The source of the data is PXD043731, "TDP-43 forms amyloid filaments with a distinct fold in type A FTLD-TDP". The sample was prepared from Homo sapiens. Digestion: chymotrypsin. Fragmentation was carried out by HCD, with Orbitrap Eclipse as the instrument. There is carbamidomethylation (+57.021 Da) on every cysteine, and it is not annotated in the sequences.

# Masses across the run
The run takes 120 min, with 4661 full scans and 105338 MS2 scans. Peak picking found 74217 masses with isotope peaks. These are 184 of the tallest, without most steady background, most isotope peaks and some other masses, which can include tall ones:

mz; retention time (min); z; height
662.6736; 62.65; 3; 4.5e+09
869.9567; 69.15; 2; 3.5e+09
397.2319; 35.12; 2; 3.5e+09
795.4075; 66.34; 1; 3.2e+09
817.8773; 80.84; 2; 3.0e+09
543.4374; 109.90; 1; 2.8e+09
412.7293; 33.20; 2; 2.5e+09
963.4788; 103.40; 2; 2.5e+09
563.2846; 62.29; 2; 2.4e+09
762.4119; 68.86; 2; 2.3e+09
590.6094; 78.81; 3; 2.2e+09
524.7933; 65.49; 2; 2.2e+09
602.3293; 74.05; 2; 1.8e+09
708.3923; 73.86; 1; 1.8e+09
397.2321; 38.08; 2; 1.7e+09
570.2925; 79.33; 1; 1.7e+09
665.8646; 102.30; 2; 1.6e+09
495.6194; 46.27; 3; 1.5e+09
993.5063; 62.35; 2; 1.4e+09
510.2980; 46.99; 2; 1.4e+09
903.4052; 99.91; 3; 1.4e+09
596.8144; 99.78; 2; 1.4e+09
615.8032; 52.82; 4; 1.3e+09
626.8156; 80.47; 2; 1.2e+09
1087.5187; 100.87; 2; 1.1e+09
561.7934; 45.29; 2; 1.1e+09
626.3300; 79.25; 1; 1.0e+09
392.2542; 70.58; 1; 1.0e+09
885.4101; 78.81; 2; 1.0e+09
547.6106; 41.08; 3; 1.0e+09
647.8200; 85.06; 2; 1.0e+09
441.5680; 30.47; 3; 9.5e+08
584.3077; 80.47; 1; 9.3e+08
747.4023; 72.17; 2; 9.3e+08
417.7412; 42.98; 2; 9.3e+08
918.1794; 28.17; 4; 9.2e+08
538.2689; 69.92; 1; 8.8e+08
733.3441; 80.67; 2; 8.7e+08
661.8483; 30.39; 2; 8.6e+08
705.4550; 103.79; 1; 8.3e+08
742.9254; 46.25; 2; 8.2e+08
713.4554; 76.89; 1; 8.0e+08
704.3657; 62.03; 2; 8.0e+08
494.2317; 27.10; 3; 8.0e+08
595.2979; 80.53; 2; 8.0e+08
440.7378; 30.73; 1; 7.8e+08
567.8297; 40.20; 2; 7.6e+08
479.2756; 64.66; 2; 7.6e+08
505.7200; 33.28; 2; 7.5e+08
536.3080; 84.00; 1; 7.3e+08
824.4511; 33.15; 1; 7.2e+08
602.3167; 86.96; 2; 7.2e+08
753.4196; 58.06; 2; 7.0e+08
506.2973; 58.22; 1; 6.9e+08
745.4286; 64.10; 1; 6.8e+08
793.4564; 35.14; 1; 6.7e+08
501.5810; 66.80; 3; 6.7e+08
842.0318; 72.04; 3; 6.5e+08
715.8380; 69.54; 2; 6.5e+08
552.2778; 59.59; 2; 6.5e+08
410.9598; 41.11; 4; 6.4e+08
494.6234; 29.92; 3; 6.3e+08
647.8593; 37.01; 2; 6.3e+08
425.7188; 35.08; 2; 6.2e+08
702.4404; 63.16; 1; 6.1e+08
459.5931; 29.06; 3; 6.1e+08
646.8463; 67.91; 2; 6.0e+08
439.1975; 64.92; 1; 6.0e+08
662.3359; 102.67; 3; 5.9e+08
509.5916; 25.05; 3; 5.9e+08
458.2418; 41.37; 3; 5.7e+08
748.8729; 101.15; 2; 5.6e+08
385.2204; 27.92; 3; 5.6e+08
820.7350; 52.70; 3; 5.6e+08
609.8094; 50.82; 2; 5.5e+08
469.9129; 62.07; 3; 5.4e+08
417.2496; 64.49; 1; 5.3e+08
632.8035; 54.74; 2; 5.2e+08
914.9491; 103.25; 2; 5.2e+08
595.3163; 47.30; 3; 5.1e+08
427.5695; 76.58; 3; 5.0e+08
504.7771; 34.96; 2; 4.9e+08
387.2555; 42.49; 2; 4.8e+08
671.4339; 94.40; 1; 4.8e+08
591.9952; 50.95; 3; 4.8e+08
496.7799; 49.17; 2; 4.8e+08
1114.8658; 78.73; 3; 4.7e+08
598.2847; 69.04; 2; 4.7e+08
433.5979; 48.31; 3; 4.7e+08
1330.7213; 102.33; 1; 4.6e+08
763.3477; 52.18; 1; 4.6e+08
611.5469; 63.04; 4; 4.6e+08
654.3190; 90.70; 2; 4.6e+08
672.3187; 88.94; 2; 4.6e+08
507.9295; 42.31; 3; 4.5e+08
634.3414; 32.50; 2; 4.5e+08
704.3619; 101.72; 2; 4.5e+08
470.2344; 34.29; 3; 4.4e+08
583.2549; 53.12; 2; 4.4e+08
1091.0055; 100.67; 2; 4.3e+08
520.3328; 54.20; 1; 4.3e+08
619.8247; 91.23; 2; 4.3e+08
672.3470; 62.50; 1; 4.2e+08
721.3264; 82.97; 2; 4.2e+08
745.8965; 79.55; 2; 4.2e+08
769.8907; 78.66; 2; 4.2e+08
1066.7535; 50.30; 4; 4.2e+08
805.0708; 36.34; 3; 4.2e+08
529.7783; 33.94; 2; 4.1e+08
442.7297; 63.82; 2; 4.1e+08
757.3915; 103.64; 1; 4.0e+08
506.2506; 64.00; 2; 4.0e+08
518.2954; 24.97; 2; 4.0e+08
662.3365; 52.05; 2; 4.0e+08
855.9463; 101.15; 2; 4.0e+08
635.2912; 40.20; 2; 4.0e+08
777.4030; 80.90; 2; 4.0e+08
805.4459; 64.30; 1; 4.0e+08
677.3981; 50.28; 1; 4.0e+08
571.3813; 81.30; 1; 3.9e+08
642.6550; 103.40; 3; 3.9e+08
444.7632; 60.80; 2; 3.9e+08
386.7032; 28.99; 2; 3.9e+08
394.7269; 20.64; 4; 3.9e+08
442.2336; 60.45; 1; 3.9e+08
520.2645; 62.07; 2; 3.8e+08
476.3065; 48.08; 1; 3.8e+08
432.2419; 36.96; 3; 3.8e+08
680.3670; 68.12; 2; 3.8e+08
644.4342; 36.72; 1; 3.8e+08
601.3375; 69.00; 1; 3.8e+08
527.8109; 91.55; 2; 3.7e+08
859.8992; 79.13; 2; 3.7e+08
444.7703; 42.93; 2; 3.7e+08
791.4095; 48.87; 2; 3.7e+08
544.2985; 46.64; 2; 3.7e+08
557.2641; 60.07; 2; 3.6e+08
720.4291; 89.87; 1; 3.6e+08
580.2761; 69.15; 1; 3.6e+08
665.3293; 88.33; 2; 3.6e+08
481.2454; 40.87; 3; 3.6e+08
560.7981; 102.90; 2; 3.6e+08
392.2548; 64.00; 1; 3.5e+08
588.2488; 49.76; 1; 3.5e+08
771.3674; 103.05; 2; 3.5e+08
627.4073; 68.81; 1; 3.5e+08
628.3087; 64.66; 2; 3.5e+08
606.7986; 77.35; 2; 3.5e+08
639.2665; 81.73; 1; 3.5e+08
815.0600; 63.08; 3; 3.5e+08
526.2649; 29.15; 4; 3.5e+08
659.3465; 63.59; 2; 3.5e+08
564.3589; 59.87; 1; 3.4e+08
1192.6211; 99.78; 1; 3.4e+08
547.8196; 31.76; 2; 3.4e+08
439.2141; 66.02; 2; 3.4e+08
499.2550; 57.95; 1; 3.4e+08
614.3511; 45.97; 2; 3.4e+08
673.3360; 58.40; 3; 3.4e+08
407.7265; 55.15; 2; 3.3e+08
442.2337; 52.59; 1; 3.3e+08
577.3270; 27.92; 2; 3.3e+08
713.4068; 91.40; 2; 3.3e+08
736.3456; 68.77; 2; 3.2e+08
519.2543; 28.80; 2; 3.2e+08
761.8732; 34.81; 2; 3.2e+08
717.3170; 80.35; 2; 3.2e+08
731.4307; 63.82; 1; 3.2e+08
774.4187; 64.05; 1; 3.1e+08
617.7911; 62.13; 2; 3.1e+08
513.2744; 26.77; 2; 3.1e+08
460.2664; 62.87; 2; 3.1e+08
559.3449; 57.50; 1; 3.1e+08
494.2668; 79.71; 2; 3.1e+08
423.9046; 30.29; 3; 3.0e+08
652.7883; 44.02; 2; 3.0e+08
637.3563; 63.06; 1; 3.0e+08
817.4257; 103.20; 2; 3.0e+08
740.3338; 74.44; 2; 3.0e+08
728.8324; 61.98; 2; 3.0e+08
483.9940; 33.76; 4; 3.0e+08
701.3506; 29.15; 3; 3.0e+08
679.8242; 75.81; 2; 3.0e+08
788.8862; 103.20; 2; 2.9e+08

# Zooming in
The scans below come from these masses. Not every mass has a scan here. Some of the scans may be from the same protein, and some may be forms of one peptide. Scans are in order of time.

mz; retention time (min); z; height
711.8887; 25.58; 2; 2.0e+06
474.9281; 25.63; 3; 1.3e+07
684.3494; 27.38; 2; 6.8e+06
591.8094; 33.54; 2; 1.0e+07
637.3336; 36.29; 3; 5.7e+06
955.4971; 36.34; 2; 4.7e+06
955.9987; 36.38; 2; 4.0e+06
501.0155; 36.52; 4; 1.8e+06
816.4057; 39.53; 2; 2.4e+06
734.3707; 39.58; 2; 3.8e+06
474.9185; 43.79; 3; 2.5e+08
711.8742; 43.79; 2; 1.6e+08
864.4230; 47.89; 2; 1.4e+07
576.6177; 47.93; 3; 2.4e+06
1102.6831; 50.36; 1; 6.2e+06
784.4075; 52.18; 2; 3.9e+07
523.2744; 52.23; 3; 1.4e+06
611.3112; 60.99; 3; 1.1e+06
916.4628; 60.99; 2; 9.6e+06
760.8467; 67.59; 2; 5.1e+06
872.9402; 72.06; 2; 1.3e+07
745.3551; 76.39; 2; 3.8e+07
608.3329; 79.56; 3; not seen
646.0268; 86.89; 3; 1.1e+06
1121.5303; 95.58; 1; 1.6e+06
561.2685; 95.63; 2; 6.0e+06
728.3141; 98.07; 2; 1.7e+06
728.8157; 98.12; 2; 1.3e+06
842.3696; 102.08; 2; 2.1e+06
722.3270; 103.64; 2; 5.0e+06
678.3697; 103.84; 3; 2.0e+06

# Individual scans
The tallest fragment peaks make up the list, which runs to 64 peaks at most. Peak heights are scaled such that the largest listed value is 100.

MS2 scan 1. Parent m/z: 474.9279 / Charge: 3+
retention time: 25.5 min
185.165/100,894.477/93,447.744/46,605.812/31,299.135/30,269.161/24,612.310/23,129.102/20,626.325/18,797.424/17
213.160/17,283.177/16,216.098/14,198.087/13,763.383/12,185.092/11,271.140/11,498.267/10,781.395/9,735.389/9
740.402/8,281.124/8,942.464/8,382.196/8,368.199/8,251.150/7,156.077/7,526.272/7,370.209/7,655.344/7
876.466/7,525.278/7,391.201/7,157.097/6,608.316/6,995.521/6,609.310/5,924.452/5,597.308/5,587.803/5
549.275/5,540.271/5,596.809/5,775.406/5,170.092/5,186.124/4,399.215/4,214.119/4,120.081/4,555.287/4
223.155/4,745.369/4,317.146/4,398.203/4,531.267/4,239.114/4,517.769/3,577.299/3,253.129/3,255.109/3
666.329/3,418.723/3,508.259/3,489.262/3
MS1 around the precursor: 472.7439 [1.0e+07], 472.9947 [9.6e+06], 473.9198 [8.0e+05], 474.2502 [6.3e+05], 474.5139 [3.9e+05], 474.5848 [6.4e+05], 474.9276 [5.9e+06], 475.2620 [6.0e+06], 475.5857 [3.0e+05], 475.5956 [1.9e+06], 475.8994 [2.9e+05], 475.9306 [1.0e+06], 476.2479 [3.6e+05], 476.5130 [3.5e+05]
Sequence: LVGGTTPGKGGQTHL [99%]
Peak annotations:
y2	269.161
y3	370.209
y4	498.267
y5	555.287
y6	612.310
y7	740.402
y8	797.424
y8^2	399.215
y9	894.477
y9^2	447.744
y10	995.521
y12^2	577.299
y13^2	605.812
y14^2	655.344
b2	213.160
y2-H2O	251.150
y9-H2O	876.466
y10-H2O^2	489.262
y11-NH3^2	540.271
y13-H2O^2	596.809
a2	185.165
internal-VG-CO	129.102
internal-VG	157.097
internal-GK	186.124
internal-GGT-H2O	198.087
internal-VGG	214.119
internal-GGT	216.098
internal-TH	239.114
internal-PGK	283.177
internal-GGTT	317.146
internal-PGKGGQ	525.278
y13-H2O^2+i	597.308

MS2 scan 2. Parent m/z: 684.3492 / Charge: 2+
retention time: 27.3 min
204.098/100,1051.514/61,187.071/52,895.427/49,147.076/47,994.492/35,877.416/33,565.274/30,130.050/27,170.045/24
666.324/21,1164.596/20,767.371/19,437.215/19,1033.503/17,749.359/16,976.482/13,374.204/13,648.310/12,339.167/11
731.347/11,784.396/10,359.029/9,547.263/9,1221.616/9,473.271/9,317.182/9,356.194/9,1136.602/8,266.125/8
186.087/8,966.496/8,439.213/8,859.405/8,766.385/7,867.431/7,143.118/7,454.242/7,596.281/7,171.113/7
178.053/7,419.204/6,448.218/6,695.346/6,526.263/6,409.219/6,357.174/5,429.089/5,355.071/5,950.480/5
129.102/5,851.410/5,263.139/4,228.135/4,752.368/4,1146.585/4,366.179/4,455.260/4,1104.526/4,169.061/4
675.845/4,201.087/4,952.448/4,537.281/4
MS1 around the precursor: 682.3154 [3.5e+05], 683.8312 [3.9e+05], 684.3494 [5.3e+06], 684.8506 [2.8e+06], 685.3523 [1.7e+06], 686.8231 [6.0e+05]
Sequence: EAVHQTTQVGLGQ [99%]
Peak annotations:
y1	147.076
y2	204.098
y3	317.182
y4	374.204
y5	473.271
b2	201.087
b4	437.215
b5	565.274
b6	666.324
b7	767.371
b8	895.427
b8^2	448.218
b9	994.492
b10	1051.514
b10^2	526.263
b11	1164.596
b12	1221.616
y1-NH3	130.050
y2-H2O	186.087
y2-NH3	187.071
y4-H2O	356.194
y4-NH3	357.174
b4-H2O	419.204
b5-H2O	547.263
b6-H2O	648.310
b7-H2O	749.359
b8-H2O	877.416
b8-H2O^2	439.213
b9-H2O	976.482
b10-H2O	1033.503
b11-H2O	1146.585
a4	409.219
a5	537.281
a8	867.431
a9	966.496
a11	1136.602
internal-AV-CO	143.118
internal-AV	171.113
internal-QV	228.135
internal-HQ	266.125

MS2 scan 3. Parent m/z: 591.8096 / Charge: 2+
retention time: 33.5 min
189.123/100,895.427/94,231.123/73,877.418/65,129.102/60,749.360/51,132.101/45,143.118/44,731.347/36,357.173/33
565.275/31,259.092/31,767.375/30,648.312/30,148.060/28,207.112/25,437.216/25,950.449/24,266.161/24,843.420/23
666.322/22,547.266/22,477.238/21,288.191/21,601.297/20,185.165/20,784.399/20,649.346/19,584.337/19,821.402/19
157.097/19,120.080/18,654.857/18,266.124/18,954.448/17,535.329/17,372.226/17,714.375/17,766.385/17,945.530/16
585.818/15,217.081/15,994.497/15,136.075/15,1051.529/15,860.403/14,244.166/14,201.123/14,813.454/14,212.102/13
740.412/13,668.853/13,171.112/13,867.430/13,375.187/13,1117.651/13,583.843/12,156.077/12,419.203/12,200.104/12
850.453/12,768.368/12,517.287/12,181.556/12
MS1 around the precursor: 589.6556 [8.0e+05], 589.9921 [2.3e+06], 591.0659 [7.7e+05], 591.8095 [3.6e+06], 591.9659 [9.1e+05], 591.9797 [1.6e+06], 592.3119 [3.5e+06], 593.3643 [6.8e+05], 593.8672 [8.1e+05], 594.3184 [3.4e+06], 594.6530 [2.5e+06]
Relative to scan 2, this peptide measures about 185.08 Da lighter. Shared peaks include that scan's b4, b5, b6, b7, b8, b9 and b10. Shifted by that mass: that scan's y3 to 132.101 (y1 here), y4 to 189.123 (y2 here), y5 to 288.191 (y3 here).
Sequence: EAVHQTTQVGL [99%]
Peak annotations:
y1	132.101
y2	189.123
y3	288.191
b4	437.216
b5	565.275
b6	666.322
b7	767.375
b8	895.427
b9	994.497
b10	1051.529
y2-H2O	171.112
b4-H2O	419.203
b5-H2O	547.266
b6-H2O	648.312
b7-H2O	749.360
b7-H2O^2	375.187
b8-H2O	877.418
a8	867.430

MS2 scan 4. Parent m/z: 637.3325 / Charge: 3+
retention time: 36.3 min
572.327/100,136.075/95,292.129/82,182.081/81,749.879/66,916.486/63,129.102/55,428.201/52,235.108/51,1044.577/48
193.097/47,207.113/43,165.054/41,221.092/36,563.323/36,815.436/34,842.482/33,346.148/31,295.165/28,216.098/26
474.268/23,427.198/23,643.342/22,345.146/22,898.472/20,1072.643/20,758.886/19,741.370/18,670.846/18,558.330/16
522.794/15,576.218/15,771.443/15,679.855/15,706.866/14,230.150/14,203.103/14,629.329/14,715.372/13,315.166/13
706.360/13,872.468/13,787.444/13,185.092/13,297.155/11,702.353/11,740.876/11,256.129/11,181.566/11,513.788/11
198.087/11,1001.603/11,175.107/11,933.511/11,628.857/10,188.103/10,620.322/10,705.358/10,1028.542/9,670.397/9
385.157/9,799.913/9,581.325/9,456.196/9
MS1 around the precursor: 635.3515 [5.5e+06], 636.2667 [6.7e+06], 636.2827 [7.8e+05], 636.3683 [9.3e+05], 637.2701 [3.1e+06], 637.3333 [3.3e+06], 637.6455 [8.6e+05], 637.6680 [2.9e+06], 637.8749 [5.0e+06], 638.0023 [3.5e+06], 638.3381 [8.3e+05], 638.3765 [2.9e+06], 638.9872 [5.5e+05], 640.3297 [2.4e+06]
Sequence: NTVKEAKEQTGATASVIY [99%]
Peak annotations:
y1	182.081
y2	295.165
y17^2	898.472
b2	216.098
b3	315.166
b6	643.342
b7	771.443
b9	1028.542
b12^2	629.329
b13^2	679.855
b14^2	715.372
b15^2	758.886
b2-H2O	198.087
b3-H2O	297.155
b12-H2O^2	620.322
b13-H2O^2	670.846
b14-H2O^2	706.360
b14-NH3^2	706.866
b15-H2O^2	749.879
b16-NH3^2	799.913
a2	188.103
immonium Y	136.075

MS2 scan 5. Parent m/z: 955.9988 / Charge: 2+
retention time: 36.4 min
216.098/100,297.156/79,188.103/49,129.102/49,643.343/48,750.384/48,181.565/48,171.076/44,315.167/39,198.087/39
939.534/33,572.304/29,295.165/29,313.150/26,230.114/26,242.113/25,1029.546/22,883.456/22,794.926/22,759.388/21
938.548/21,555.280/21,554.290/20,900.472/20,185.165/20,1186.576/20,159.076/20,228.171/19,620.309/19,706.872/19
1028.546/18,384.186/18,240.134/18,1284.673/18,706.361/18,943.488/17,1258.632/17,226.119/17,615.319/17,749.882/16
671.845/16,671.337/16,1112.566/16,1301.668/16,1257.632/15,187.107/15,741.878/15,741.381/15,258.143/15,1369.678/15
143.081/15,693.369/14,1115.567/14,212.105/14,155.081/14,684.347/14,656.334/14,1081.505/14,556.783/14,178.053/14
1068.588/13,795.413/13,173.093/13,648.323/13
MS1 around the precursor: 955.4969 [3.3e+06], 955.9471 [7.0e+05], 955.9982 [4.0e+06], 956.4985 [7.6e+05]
Sequence: NTVKEAKEQTGATASVIY selected as M+1 [90%]
Peak annotations:
y2	295.165
b2	216.098
b3	315.167
b5	572.304
b6	643.343
b8	900.472
b9	1028.546
b12	1257.632
b2-H2O	198.087
b3-H2O	297.156
b5-H2O	554.290
b5-NH3	555.280
b8-NH3	883.456
b10-NH3	1112.566
b10-NH3^2	556.783
b12-H2O^2	620.309
b13-NH3^2	671.337
b14-H2O^2	706.361
b15-H2O^2	749.882
b15-NH3^2	750.384
a2	188.103
internal-AT-H2O	155.081
internal-TG	159.076
internal-AT	173.093
internal-SV	187.107
internal-QT-H2O	212.105
internal-VK	228.171
internal-QT	230.114
internal-KE-H2O	240.134
internal-KE	258.143
b9+i	1029.546
b12+i	1258.632

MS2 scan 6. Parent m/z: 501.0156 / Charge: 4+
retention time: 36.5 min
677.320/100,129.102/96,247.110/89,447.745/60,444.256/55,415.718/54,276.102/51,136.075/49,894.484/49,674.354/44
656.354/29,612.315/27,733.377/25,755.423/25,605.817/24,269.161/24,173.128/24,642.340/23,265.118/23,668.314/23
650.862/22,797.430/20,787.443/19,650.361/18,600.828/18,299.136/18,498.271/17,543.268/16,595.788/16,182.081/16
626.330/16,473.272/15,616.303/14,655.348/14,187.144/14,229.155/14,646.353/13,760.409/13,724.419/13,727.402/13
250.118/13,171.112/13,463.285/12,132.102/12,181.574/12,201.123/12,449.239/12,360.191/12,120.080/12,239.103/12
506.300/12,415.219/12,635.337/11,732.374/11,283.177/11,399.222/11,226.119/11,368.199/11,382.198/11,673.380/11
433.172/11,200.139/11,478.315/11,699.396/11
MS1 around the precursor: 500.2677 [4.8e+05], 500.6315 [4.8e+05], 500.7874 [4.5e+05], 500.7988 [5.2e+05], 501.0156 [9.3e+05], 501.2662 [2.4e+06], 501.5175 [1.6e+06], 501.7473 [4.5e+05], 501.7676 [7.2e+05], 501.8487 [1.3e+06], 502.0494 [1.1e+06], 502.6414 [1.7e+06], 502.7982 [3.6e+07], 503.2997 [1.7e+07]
Compared with scan 1, the neutral mass is about 578.27 Da heavier. Shared peaks include that scan's y4, y6, y8, y8^2, y9, y9^2, y13^2 and y14^2.
Sequence: EYGTKLVGGTTPGKGGQTHL [90%]
Peak annotations:
y1	132.102
y2	269.161
y4	498.271
y6	612.315
y8	797.430
y8^2	399.222
y9	894.484
y9^2	447.745
y13^2	605.817
y14^2	655.348
y14-H2O^2	646.353
b4-H2O	433.172
b6-H2O	674.354
a2	265.118
internal-PGK	283.177
immonium Y	136.075

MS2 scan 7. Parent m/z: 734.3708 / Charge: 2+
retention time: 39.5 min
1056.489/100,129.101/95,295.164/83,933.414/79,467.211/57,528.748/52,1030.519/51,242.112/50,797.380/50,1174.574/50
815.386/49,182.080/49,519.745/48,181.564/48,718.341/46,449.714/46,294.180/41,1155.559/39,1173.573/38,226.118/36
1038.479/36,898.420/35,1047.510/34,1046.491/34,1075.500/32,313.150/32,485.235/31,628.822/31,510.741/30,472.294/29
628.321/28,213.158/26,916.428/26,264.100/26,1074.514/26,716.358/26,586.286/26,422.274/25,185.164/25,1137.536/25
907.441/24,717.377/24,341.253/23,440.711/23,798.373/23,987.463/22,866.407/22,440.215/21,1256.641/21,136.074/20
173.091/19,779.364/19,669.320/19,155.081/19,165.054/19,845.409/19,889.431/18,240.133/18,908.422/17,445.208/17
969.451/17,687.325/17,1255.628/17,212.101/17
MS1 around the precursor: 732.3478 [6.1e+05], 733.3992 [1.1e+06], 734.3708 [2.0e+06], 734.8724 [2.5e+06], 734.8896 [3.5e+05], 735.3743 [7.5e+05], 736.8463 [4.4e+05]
Against scan 4, the neutral mass is about 442.25 Da lighter. The peaks in common include that scan's y1 and y2. Moved by the same mass: scan 4's b9 to 586.286 (b5 here).
Sequence: EAKEQTGATASVIY [99%]
Peak annotations:
y1	182.080
y2	295.164
b5	586.286
b6	687.325
b8	815.386
b9	916.428
b10	987.463
b11	1074.514
b12	1173.573
b4-H2O	440.215
b6-H2O	669.320
b8-H2O	797.380
b8-NH3	798.373
b9-H2O	898.420
b9-H2O^2	449.714
b10-H2O	969.451
b10-H2O^2	485.235
b11-H2O	1056.489
b11-H2O^2	528.748
b12-H2O	1155.559
a2	173.091
immonium Y	136.074
b12+i	1174.574

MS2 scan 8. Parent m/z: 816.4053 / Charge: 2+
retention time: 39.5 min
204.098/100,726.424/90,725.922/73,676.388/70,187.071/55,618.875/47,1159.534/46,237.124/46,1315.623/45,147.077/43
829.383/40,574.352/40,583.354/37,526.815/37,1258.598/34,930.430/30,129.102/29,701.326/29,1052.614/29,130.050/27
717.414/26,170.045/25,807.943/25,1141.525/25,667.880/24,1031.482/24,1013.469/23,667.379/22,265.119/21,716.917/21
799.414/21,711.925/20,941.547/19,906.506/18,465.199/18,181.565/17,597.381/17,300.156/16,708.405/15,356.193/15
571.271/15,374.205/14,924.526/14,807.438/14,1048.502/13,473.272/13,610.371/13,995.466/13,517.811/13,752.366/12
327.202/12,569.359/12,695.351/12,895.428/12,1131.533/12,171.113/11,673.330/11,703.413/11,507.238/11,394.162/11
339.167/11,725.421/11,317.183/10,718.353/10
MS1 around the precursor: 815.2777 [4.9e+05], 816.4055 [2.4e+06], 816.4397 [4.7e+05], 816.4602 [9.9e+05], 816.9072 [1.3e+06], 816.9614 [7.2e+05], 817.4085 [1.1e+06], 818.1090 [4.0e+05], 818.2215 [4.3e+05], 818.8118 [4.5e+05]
Compared with scan 2, this peptide measures about 264.11 Da heavier. The peaks in common include scan 2's y1, y2, y3, y4 and y5. Moved by the same mass: scan 2's b2 to 465.199 (b4 here), b4 to 701.326 (b6 here), b5 to 829.383 (b7 here), b6 to 930.430 (b8 here), b7 to 1031.482 (b9 here).
Sequence: TYEAVHQTTQVGLGQ [99%]
Peak annotations:
y1	147.077
y2	204.098
y3	317.183
y4	374.205
y5	473.272
b2	265.119
b3	394.162
b4	465.199
b6	701.326
b7	829.383
b8	930.430
b9	1031.482
b10	1159.534
b11	1258.598
b12	1315.623
y1-NH3	130.050
y2-NH3	187.071
y3-NH3	300.156
y4-H2O	356.193
b9-H2O	1013.469
b9-H2O^2	507.238
b10-H2O	1141.525
b10-H2O^2	571.271
a2	237.124
a6	673.330
internal-AV	171.113
internal-VGLG	327.202

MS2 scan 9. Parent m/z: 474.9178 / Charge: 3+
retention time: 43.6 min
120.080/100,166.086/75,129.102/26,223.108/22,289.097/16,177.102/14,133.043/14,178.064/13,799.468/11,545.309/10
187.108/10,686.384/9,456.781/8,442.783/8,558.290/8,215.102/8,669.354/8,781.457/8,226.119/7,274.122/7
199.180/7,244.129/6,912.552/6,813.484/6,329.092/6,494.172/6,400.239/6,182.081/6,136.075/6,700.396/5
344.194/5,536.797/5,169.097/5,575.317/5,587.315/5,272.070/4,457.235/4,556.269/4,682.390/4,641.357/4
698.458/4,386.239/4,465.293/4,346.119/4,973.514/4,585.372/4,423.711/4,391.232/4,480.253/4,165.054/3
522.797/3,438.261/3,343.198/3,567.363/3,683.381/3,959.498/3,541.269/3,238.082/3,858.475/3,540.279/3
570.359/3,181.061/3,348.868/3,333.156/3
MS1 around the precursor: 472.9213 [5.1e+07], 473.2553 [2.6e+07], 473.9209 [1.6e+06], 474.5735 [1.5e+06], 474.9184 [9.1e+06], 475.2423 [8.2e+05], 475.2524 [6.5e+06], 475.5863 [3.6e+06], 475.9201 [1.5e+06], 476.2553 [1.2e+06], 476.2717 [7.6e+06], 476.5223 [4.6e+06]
Sequence: VDKNTKIICQGF [99%]
Peak annotations:
y1	166.086
y2	223.108
b2	215.102
b3	343.198
b4	457.235
b5	558.290
b6	686.384
b7	799.468
b7^2	400.239
b8	912.552
b8^2	456.781
b9^2	536.797
y3-H2O	333.156
y4-NH3	494.172
b5-H2O	540.279
b5-NH3	541.269
b6-NH3	669.354
b7-H2O	781.457
b7-H2O^2	391.232
a2	187.108
internal-DK	244.129
internal-IC	274.122
internal-CQ	289.097
internal-KNT	344.194
internal-CQG	346.119
immonium F	120.080
immonium C(cam)	133.043

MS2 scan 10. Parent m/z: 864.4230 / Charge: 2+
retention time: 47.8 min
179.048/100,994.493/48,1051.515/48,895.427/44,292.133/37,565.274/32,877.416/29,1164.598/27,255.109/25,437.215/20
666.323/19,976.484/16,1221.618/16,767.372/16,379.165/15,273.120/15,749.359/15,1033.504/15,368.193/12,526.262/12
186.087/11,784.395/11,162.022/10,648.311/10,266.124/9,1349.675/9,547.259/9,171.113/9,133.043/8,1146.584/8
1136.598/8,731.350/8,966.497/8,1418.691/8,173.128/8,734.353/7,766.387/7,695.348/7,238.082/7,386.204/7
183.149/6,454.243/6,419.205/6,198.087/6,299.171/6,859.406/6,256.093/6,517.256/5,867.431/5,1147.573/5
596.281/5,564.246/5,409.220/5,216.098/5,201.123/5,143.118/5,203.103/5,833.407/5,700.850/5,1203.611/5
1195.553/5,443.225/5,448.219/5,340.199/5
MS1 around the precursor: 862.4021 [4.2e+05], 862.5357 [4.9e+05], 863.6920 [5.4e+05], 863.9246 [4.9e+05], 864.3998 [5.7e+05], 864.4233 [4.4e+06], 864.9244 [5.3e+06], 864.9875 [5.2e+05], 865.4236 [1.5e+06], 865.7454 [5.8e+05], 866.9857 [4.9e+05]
Relative to scan 2, the neutral mass is about 360.15 Da heavier. Recurring here: scan 2's b7, b8, b8^2, b9, b10, b10^2, b11 and b12. Shifted by that mass: scan 2's y2 to 564.246 (y5 here), y4 to 734.353 (y7 here), y5 to 833.407 (y8 here).
Sequence: EAVHQTTQVGLGQSLC [99%]
Peak annotations:
y1	179.048
y2	292.133
y3	379.165
y5	564.246
y7	734.353
y8	833.407
b4	437.215
b5	565.274
b6	666.323
b7	767.372
b8	895.427
b8^2	448.219
b9	994.493
b10	1051.515
b10^2	526.262
b11	1164.598
b12	1221.618
b13	1349.675
b4-H2O	419.205
b5-H2O	547.259
b6-H2O	648.311
b7-H2O	749.359
b8-H2O	877.416
b9-H2O	976.484
b10-H2O	1033.504
b10-H2O^2	517.256
b11-H2O	1146.584
b11-NH3	1147.573
b12-H2O	1203.611
b14-H2O	1418.691
b15-H2O^2	766.387
a4	409.220
a8	867.431
a9	966.497
internal-AV-CO	143.118
internal-AV	171.113
internal-SL-CO	173.128
internal-GQ	186.087
internal-QS-H2O	198.087
internal-SL	201.123
internal-TT	203.103
internal-QS	216.098
internal-GQS-H2O	255.109
internal-HQ	266.124
internal-GQS	273.120
internal-LGQ	299.171
internal-TQVG	386.204
immonium C(cam)	133.043

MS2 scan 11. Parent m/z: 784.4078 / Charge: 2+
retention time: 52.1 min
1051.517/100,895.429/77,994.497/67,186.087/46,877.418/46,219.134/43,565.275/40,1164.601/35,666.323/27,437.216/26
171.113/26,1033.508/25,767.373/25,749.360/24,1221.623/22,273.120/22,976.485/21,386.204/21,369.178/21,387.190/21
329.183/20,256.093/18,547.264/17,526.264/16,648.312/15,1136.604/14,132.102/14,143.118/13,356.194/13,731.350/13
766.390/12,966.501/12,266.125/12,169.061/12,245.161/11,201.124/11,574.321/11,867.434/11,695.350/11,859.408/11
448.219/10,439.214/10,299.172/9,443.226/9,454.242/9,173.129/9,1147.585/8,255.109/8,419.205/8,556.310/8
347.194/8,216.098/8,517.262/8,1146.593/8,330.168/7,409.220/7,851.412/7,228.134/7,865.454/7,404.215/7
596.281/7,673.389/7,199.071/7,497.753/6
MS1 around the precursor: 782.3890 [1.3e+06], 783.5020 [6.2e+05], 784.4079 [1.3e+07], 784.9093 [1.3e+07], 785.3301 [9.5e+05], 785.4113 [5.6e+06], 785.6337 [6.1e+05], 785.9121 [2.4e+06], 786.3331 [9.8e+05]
Relative to scan 10, the neutral mass is about 160.03 Da lighter. Shared peaks include that scan's b7, b8, b8^2, b9, b10, b10^2, b11 and b12. Shifted by that mass: that scan's y2 to 132.102 (y1 here), y3 to 219.134 (y2 here), y5 to 404.215 (y4 here), y7 to 574.321 (y6 here), y8 to 673.389 (y7 here).
Sequence: EAVHQTTQVGLGQSL [99%]
Peak annotations:
y1	132.102
y2	219.134
y3	347.194
y4	404.215
y6	574.321
y7	673.389
b4	437.216
b5	565.275
b6	666.323
b7	767.373
b8	895.429
b8^2	448.219
b9	994.497
b9^2	497.753
b10	1051.517
b10^2	526.264
b11	1164.601
b12	1221.623
y2-H2O	201.124
y3-H2O	329.183
y3-NH3	330.168
y4-H2O	386.204
y4-NH3	387.190
y6-H2O	556.310
b4-H2O	419.205
b5-H2O	547.264
b6-H2O	648.312
b7-H2O	749.360
b8-H2O	877.418
b8-H2O^2	439.214
b9-H2O	976.485
b10-H2O	1033.508
b10-H2O^2	517.262
b11-H2O	1146.593
b11-NH3	1147.585
a4	409.220
a8	867.434
a9	966.501
a11	1136.604
internal-AV-CO	143.118
internal-AV	171.113
internal-GQ	186.087
internal-QS	216.098
internal-QV	228.134
internal-GQS-H2O	255.109
internal-HQ	266.125
internal-GQS	273.120
internal-LGQ	299.172
internal-GLGQ	356.194

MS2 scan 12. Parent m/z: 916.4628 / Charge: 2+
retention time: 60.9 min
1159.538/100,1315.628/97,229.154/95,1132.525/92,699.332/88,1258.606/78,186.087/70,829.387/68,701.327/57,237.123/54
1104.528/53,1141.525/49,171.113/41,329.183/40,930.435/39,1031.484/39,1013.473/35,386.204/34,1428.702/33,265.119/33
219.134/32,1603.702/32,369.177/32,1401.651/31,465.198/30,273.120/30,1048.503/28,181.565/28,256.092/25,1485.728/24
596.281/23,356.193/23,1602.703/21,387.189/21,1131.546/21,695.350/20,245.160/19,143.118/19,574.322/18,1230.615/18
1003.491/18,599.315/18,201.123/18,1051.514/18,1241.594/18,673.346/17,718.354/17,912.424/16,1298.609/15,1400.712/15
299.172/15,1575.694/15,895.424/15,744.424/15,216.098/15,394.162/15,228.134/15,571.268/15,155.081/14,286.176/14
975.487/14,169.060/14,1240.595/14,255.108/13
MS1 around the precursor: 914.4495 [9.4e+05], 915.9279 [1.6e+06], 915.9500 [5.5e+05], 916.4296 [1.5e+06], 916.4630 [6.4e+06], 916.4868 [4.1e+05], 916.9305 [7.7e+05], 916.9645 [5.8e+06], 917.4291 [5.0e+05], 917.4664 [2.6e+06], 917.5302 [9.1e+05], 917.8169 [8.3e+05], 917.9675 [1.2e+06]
Relative to scan 8, this peptide measures about 200.12 Da heavier. Shared peaks include scan 8's b4, b6, b7, b8, b9, b10, b11 and b12. Moved by the same mass: that scan's y4 to 574.322 (y6 here).
Sequence: TYEAVHQTTQVGLGQSL [99%]
Peak annotations:
y2	219.134
y6	574.322
b2	265.119
b3	394.162
b4	465.198
b6	701.327
b7	829.387
b8	930.435
b9	1031.484
b10	1159.538
b11	1258.606
b12	1315.628
b13	1428.702
b14	1485.728
y2-H2O	201.123
y3-H2O	329.183
y4-H2O	386.204
y4-NH3	387.189
b8-H2O	912.424
b9-H2O	1013.473
b10-H2O	1141.525
b10-H2O^2	571.268
b11-H2O	1240.595
b11-NH3	1241.594
b12-NH3	1298.609
a2	237.123
a9	1003.491
a10	1131.546
a11	1230.615
a13	1400.712
internal-AV-CO	143.118
internal-AV	171.113
internal-GQ	186.087
internal-QS	216.098
internal-QV	228.134
internal-GQS-H2O	255.108
internal-GQS	273.120
internal-LGQ	299.172
internal-GLGQ	356.193

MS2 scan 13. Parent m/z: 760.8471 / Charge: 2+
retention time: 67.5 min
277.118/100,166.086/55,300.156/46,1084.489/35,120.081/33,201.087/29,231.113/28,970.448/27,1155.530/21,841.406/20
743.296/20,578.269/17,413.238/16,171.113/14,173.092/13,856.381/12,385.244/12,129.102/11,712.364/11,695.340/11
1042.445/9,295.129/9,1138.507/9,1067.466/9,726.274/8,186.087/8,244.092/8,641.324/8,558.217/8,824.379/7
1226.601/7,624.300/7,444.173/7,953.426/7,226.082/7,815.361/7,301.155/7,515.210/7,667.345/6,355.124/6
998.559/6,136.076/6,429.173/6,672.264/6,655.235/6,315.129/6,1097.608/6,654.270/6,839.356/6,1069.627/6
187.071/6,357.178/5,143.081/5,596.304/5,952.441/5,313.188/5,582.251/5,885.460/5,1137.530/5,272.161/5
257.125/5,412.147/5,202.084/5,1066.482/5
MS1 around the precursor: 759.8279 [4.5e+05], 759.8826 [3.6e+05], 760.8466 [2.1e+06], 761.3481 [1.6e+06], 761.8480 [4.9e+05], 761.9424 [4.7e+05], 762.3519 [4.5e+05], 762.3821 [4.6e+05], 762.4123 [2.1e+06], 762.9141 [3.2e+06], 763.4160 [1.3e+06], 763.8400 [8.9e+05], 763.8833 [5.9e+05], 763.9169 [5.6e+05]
Sequence: IGEIGGNAEENAAEF [99%]
Peak annotations:
y1	166.086
y2	295.129
b2	171.113
b3	300.156
b4	413.238
b7	641.324
b8	712.364
b9	841.406
b10	970.448
b11	1084.489
b12	1155.530
y2-H2O	277.118
b7-NH3	624.300
b8-NH3	695.340
b9-NH3	824.379
b10-H2O	952.441
b10-NH3	953.426
b11-H2O	1066.482
b11-NH3	1067.466
b12-NH3	1138.507
a3	272.161
a4	385.244
internal-AA	143.081
internal-AE-CO	173.092
internal-NA	186.087
internal-GE	187.071
internal-AE	201.087
internal-EN-H2O	226.082
internal-EN	244.092
internal-NAA	257.125
internal-NAE	315.129
internal-GEIG	357.178
internal-NAEE	444.173
immonium F	120.081

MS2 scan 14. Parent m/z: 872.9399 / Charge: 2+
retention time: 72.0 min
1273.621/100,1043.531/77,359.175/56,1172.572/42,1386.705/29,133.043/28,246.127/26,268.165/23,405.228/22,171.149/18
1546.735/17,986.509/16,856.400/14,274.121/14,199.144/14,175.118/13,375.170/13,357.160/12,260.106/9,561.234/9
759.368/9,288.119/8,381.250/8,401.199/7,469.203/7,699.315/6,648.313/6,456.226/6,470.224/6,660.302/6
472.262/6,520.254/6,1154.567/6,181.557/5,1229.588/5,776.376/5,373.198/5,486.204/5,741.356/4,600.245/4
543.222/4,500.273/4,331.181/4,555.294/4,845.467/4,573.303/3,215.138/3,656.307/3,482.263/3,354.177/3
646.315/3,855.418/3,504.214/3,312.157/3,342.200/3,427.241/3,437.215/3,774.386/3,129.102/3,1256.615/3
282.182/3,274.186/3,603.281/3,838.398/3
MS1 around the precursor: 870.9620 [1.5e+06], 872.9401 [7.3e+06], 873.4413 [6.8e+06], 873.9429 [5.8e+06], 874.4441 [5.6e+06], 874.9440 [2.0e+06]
Sequence: VVCITEGIPQQDMVR [99%]
Peak annotations:
y1	175.118
y2	274.186
y3	405.228
y4	520.254
y5	648.313
y6	776.376
y7^2	437.215
y8	986.509
y9	1043.531
y10	1172.572
y11	1273.621
y12	1386.705
y13	1546.735
b2	199.144
b3	359.175
b4	472.262
b5	573.303
b7	759.368
y7-H2O	855.418
y7-NH3	856.400
y10-H2O	1154.567
b5-H2O	555.294
b7-H2O	741.356
a2	171.149
a3	331.181
internal-IT	215.138
internal-CI-CO	246.127
internal-VC	260.106
internal-GIP	268.165
internal-CI	274.121
internal-TEG	288.119
internal-PQQ	354.177
internal-CIT-H2O	357.160
internal-CIT	375.170
internal-PQQD	469.203
internal-CITE	504.214
internal-PQQDM	600.245
internal-PQQDMV	699.315
immonium C(cam)	133.043

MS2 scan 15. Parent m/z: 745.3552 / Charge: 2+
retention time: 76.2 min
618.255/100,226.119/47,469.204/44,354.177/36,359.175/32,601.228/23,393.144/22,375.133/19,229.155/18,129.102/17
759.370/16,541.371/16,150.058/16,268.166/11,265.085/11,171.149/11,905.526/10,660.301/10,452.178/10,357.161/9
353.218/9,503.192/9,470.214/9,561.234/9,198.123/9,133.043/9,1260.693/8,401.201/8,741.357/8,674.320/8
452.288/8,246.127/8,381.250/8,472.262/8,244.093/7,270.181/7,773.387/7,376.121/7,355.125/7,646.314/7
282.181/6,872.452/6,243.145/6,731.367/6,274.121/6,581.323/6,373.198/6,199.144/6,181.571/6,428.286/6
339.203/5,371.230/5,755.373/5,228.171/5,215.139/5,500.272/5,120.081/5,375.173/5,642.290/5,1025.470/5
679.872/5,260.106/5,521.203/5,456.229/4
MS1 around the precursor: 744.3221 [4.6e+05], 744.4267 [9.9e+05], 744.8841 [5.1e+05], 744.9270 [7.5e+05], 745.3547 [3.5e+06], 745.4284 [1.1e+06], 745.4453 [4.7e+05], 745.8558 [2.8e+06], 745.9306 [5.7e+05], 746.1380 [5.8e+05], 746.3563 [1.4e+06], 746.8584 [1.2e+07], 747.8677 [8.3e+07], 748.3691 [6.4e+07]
Against scan 14, the neutral mass is about 255.17 Da lighter. Recurring here: scan 14's b2, b3, b4 and b7. Moved by the same mass: scan 14's y3 to 150.058 (y1 here), y4 to 265.085 (y2 here), y5 to 393.144 (y3 here), y6 to 521.203 (y4 here).
Sequence: VVCITEGIPQQDM [99%]
Peak annotations:
y1	150.058
y2	265.085
y3	393.144
y4	521.203
y5	618.255
b2	199.144
b3	359.175
b4	472.262
b7	759.370
b8	872.452
y3-H2O	375.133
y3-NH3	376.121
y4-H2O	503.192
y5-NH3	601.228
b7-H2O	741.357
a2	171.149
internal-GIP	268.166
internal-IPQ	339.203
internal-PQQ	354.177
internal-CIT-H2O	357.161
internal-CIT	375.173
internal-ITEG	401.201
internal-PQQD	469.204
immonium C(cam)	133.043

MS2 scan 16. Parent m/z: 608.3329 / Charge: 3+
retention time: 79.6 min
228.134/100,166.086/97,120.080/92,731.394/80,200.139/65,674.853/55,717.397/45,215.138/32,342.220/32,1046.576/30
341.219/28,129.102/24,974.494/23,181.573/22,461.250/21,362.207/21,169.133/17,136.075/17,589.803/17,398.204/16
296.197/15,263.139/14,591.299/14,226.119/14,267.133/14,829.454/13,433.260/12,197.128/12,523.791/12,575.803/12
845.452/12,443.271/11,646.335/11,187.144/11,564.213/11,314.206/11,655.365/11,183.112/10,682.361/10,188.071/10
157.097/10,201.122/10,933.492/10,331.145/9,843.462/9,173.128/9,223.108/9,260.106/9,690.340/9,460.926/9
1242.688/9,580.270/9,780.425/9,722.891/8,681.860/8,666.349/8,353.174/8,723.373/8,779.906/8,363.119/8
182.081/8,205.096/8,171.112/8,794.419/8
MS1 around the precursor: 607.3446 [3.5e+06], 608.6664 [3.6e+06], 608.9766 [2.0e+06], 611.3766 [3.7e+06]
Sequence: VGGTTPGKGGQTHLGLPVF [90%]
Peak annotations:
y1	166.086
y3	362.207
b2	157.097
b13^2	589.803
b14^2	646.335
b15^2	674.853
b16^2	731.394
b18^2	829.454
b5-H2O	398.204
b10-H2O	794.419
a2	129.102
immonium F	120.080

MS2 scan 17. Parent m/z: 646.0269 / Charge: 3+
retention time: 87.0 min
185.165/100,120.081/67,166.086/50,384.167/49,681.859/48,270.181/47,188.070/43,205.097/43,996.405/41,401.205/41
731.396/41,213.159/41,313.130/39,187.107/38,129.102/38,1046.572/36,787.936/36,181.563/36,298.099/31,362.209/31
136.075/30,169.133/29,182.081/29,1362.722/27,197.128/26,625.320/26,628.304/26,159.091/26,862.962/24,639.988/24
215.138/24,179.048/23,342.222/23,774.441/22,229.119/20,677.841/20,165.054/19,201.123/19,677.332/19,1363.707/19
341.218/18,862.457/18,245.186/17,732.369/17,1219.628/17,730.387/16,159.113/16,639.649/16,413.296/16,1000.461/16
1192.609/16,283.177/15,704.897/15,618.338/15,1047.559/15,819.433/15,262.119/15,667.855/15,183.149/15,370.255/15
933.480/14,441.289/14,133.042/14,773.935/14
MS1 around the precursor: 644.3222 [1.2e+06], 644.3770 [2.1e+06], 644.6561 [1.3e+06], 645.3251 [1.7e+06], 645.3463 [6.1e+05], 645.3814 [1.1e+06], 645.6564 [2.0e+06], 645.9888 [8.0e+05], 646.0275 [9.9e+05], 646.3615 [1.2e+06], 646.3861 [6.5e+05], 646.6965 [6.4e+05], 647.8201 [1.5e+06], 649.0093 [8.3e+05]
Relative to scan 16, the neutral mass is about 113.08 Da heavier. The peaks in common include scan 16's y1 and y3. Moved by the same mass, divided by the ion's charge: scan 16's b2 to 270.181 (b3 here), b15^2 to 731.396 (b16^2 here), b16^2 to 787.936 (b17^2 here).
Sequence: LVGGTTPGKGGQTHLGLPVF [90%]
Peak annotations:
y1	166.086
y3	362.209
y18^2	862.457
b2	213.159
b3	270.181
b16^2	731.396
b17^2	787.936
y12-H2O^2	618.338
a2	185.165
internal-PGK	283.177
immonium F	120.081
y18^2+i	862.962

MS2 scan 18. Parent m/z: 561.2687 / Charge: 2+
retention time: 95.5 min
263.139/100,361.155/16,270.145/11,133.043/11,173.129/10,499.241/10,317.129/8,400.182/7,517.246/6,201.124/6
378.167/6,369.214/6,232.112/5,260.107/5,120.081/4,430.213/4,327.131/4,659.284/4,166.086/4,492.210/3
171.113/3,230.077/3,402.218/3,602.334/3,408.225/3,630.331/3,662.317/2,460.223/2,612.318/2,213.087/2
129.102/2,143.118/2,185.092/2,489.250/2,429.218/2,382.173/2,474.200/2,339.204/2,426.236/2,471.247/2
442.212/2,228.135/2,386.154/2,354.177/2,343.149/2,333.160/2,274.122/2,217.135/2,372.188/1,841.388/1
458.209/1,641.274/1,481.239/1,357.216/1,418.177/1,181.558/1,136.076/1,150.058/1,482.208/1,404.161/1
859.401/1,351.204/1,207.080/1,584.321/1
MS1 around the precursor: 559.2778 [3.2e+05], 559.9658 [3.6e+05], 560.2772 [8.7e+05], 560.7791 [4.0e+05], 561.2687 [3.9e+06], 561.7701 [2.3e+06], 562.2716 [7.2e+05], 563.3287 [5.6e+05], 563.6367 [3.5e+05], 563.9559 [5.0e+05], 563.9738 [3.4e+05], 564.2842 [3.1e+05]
Sequence: SLCVGIGGDPF [99%]
Peak annotations:
y1	166.086
y2	263.139
y3	378.167
y5	492.210
y7	662.317
b2	201.124
b3	361.155
b4	460.223
b5	517.246
b6	630.331
b9	859.401
y5-H2O	474.200
b3-H2O	343.149
b4-H2O	442.212
b6-H2O	612.318
b9-H2O	841.388
a2	173.129
a3	333.160
a5	489.250
a6	602.334
internal-GI-CO	143.118
internal-GI	171.113
internal-DP-CO	185.092
internal-DP	213.087
internal-GIG	228.135
internal-GGD	230.077
internal-CV-CO	232.112
internal-CV	260.107
internal-LC	274.122
internal-CVG	317.129
internal-GGDP	327.131
internal-LCVG	430.213
immonium F	120.081
immonium C(cam)	133.043

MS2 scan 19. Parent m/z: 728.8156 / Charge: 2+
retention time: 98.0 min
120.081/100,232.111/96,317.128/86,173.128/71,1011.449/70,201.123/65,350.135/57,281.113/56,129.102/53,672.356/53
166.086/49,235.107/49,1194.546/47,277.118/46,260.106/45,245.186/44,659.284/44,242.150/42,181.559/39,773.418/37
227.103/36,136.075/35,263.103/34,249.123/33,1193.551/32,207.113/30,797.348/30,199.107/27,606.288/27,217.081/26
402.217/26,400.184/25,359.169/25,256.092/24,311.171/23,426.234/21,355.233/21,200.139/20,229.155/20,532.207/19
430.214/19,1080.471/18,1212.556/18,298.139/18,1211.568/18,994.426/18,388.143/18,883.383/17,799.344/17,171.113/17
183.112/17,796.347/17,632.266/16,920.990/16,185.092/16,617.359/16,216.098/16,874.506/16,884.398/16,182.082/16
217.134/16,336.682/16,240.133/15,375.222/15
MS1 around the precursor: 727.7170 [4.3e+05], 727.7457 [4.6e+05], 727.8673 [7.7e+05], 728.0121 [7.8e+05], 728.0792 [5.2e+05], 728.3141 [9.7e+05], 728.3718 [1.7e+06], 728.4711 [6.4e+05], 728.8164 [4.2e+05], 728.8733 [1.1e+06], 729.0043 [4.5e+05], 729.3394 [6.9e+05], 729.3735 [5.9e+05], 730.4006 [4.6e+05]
Sequence: CVGIGGDPFNGTDF selected as M+1 [90%]
Peak annotations:
y1	166.086
y2	281.113
y7	797.348
b2	260.106
b3	317.128
b4	430.214
b7	659.284
y2-H2O	263.103
a2	232.111
a4	402.217
internal-PFN	359.169
internal-NGTD	388.143
internal-PFNGTD	632.266
immonium F	120.081

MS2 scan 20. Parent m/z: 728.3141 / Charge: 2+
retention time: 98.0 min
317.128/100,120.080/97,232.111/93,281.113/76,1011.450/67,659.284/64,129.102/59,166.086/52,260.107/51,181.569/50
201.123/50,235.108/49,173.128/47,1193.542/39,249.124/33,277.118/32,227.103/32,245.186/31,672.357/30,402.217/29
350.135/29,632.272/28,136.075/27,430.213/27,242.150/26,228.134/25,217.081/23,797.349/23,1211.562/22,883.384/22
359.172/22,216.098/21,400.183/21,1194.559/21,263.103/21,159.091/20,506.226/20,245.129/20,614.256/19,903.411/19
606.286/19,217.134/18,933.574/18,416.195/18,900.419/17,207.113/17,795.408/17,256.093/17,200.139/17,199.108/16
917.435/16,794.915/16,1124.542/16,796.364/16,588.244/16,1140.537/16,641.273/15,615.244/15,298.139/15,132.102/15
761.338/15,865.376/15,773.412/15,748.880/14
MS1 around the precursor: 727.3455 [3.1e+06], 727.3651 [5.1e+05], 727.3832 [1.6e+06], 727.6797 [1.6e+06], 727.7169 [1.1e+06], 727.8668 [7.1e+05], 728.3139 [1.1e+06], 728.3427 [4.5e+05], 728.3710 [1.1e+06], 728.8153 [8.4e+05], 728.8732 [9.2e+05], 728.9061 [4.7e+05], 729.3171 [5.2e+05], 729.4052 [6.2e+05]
Sequence: CVGIGGDPFNGTDF [99%]
Peak annotations:
y1	166.086
y2	281.113
y7	797.349
b2	260.107
b3	317.128
b4	430.213
b7	659.284
b9	903.411
y2-H2O	263.103
b7-H2O	641.273
a2	232.111
a4	402.217
internal-GIG	228.134
internal-PFN	359.172
internal-PFNG	416.195
internal-PFNGTD	632.272
immonium F	120.080

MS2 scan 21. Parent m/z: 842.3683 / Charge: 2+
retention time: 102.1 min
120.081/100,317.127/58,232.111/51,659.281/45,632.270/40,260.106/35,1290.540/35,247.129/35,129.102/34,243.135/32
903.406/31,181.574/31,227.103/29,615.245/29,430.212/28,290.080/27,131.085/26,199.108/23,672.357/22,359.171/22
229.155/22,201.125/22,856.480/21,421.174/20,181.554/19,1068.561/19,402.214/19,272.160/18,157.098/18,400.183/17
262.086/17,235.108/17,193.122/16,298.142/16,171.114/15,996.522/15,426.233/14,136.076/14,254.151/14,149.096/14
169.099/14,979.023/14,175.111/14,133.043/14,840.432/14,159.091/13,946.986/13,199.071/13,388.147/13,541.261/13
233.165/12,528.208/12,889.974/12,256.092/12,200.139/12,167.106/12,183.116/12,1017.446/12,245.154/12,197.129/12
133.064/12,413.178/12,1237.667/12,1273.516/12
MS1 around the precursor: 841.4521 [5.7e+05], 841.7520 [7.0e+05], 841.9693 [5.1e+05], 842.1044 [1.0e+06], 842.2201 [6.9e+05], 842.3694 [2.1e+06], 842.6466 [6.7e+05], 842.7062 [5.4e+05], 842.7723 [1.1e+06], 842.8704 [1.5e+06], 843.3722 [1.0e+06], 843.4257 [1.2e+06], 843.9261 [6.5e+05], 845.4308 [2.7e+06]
Compared with scan 20, the neutral mass is about 228.11 Da heavier. Shared peaks include scan 20's b2, b3, b4, b7 and b9.
Sequence: CVGIGGDPFNGTDFID [99%]
Peak annotations:
y2	247.129
b2	260.106
b3	317.127
b4	430.212
b7	659.281
b9	903.406
b10	1017.446
b13	1290.540
b13-NH3	1273.516
a1	133.043
a2	232.111
a4	402.214
internal-PFN	359.171
internal-NGTD	388.147
internal-GTDF	421.174
internal-PFNGTD	632.270
immonium F	120.081

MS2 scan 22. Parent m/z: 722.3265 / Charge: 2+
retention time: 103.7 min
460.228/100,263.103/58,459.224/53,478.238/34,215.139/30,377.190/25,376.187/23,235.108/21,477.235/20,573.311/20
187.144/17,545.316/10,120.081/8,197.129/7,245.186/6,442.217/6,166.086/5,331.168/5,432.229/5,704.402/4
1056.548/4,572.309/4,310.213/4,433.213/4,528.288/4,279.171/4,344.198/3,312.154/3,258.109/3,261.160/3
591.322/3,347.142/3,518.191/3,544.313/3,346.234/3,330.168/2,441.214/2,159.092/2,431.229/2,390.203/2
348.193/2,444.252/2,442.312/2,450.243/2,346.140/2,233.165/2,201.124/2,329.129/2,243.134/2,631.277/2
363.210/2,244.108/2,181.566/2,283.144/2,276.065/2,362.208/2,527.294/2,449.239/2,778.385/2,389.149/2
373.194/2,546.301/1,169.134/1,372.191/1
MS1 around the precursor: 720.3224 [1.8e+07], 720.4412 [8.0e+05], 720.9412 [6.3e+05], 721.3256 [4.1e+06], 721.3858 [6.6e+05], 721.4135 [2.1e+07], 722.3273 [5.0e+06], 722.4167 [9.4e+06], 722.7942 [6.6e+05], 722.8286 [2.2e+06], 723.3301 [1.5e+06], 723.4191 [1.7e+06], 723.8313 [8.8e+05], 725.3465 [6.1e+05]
Sequence: NGTDFIDCLEIF [60%]
Peak annotations:
y1	166.086
y2	279.171
y2-H2O	261.160
y3-H2O	390.203
b5-NH3	518.191
b6-NH3	631.277
immonium F	120.081

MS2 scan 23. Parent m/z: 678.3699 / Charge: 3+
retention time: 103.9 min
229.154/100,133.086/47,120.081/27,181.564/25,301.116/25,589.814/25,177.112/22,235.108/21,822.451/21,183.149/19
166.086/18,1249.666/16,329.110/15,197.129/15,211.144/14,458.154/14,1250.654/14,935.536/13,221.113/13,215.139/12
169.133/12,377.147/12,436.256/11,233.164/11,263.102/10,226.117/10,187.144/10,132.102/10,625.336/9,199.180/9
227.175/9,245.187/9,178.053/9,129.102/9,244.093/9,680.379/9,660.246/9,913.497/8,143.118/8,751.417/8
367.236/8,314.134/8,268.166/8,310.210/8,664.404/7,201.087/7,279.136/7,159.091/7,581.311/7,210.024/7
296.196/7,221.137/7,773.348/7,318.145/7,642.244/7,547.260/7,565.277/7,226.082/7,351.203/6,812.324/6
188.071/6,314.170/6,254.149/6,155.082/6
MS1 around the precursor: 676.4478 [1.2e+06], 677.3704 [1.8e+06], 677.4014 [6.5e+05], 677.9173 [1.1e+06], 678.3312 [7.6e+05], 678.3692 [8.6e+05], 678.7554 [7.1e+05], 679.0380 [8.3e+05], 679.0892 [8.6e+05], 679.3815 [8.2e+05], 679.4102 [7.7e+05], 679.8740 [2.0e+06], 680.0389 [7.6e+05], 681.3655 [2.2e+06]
Sequence: VPPPFAAAAINEAIEAEIPL [90%]
Peak annotations:
y1	132.102
y2	229.154
b2	197.129
b7	680.379
b8	751.417
b9	822.451
b10	935.536
b13	1249.666
y2-H2O	211.144
a2	169.133
internal-EAI	314.170
internal-PPPFAA	581.311
immonium F	120.081

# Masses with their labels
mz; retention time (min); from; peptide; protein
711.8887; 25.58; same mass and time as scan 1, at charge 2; LVGGTTPGKGGQTHL; SUCLG1
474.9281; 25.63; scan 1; LVGGTTPGKGGQTHL; SUCLG1
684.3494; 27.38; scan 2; EAVHQTTQVGLGQ; SUCLG1
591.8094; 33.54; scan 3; EAVHQTTQVGL; SUCLG1
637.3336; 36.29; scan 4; NTVKEAKEQTGATASVIY; SUCLG1
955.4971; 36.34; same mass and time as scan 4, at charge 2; NTVKEAKEQTGATASVIY; SUCLG1
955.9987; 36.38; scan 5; NTVKEAKEQTGATASVIY selected as M+1; SUCLG1
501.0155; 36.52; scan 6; EYGTKLVGGTTPGKGGQTHL; SUCLG1
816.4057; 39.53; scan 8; TYEAVHQTTQVGLGQ; SUCLG1
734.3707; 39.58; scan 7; EAKEQTGATASVIY; SUCLG1
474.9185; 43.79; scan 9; VDKNTKIICQGF; SUCLG1
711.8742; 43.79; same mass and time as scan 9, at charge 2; VDKNTKIICQGF; SUCLG1
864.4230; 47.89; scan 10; EAVHQTTQVGLGQSLC; SUCLG1
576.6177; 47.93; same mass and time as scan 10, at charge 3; EAVHQTTQVGLGQSLC; SUCLG1
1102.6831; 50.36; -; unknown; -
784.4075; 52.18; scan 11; EAVHQTTQVGLGQSL; SUCLG1
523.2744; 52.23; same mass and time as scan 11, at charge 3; EAVHQTTQVGLGQSL; SUCLG1
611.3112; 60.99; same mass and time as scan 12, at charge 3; TYEAVHQTTQVGLGQSL; SUCLG1
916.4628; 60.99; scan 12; TYEAVHQTTQVGLGQSL; SUCLG1
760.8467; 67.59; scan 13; IGEIGGNAEENAAEF; SUCLG1
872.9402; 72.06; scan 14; VVCITEGIPQQDMVR; SUCLG1
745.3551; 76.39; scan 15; VVCITEGIPQQDM; SUCLG1
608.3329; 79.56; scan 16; VGGTTPGKGGQTHLGLPVF; SUCLG1
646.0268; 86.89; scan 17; LVGGTTPGKGGQTHLGLPVF; SUCLG1
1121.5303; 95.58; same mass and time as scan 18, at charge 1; SLCVGIGGDPF; SUCLG1
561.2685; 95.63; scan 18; SLCVGIGGDPF; SUCLG1
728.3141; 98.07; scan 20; CVGIGGDPFNGTDF; SUCLG1
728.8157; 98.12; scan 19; CVGIGGDPFNGTDF selected as M+1; SUCLG1
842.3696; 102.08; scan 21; CVGIGGDPFNGTDFID; SUCLG1
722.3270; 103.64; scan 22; NGTDFIDCLEIF (uncertain); SUCLG1, if the peptide is right
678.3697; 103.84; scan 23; VPPPFAAAAINEAIEAEIPL; SUCLG1

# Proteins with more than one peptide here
- Scans 1, 2, 3, 4, 5, 6, 7, 8, 9, 10, 11, 12, 13, 14, 15, 16, 17, 18, 19, 20, 21 and 23: 20 peptides of Succinate--CoA ligase [ADP/GDP-forming] subunit alpha, mitochondrial (SUCLG1, P53597). These scans cover residues 52-63, 77-154, 206-238 and 255-269 of its 346 residues. Scan 22 may belong here too.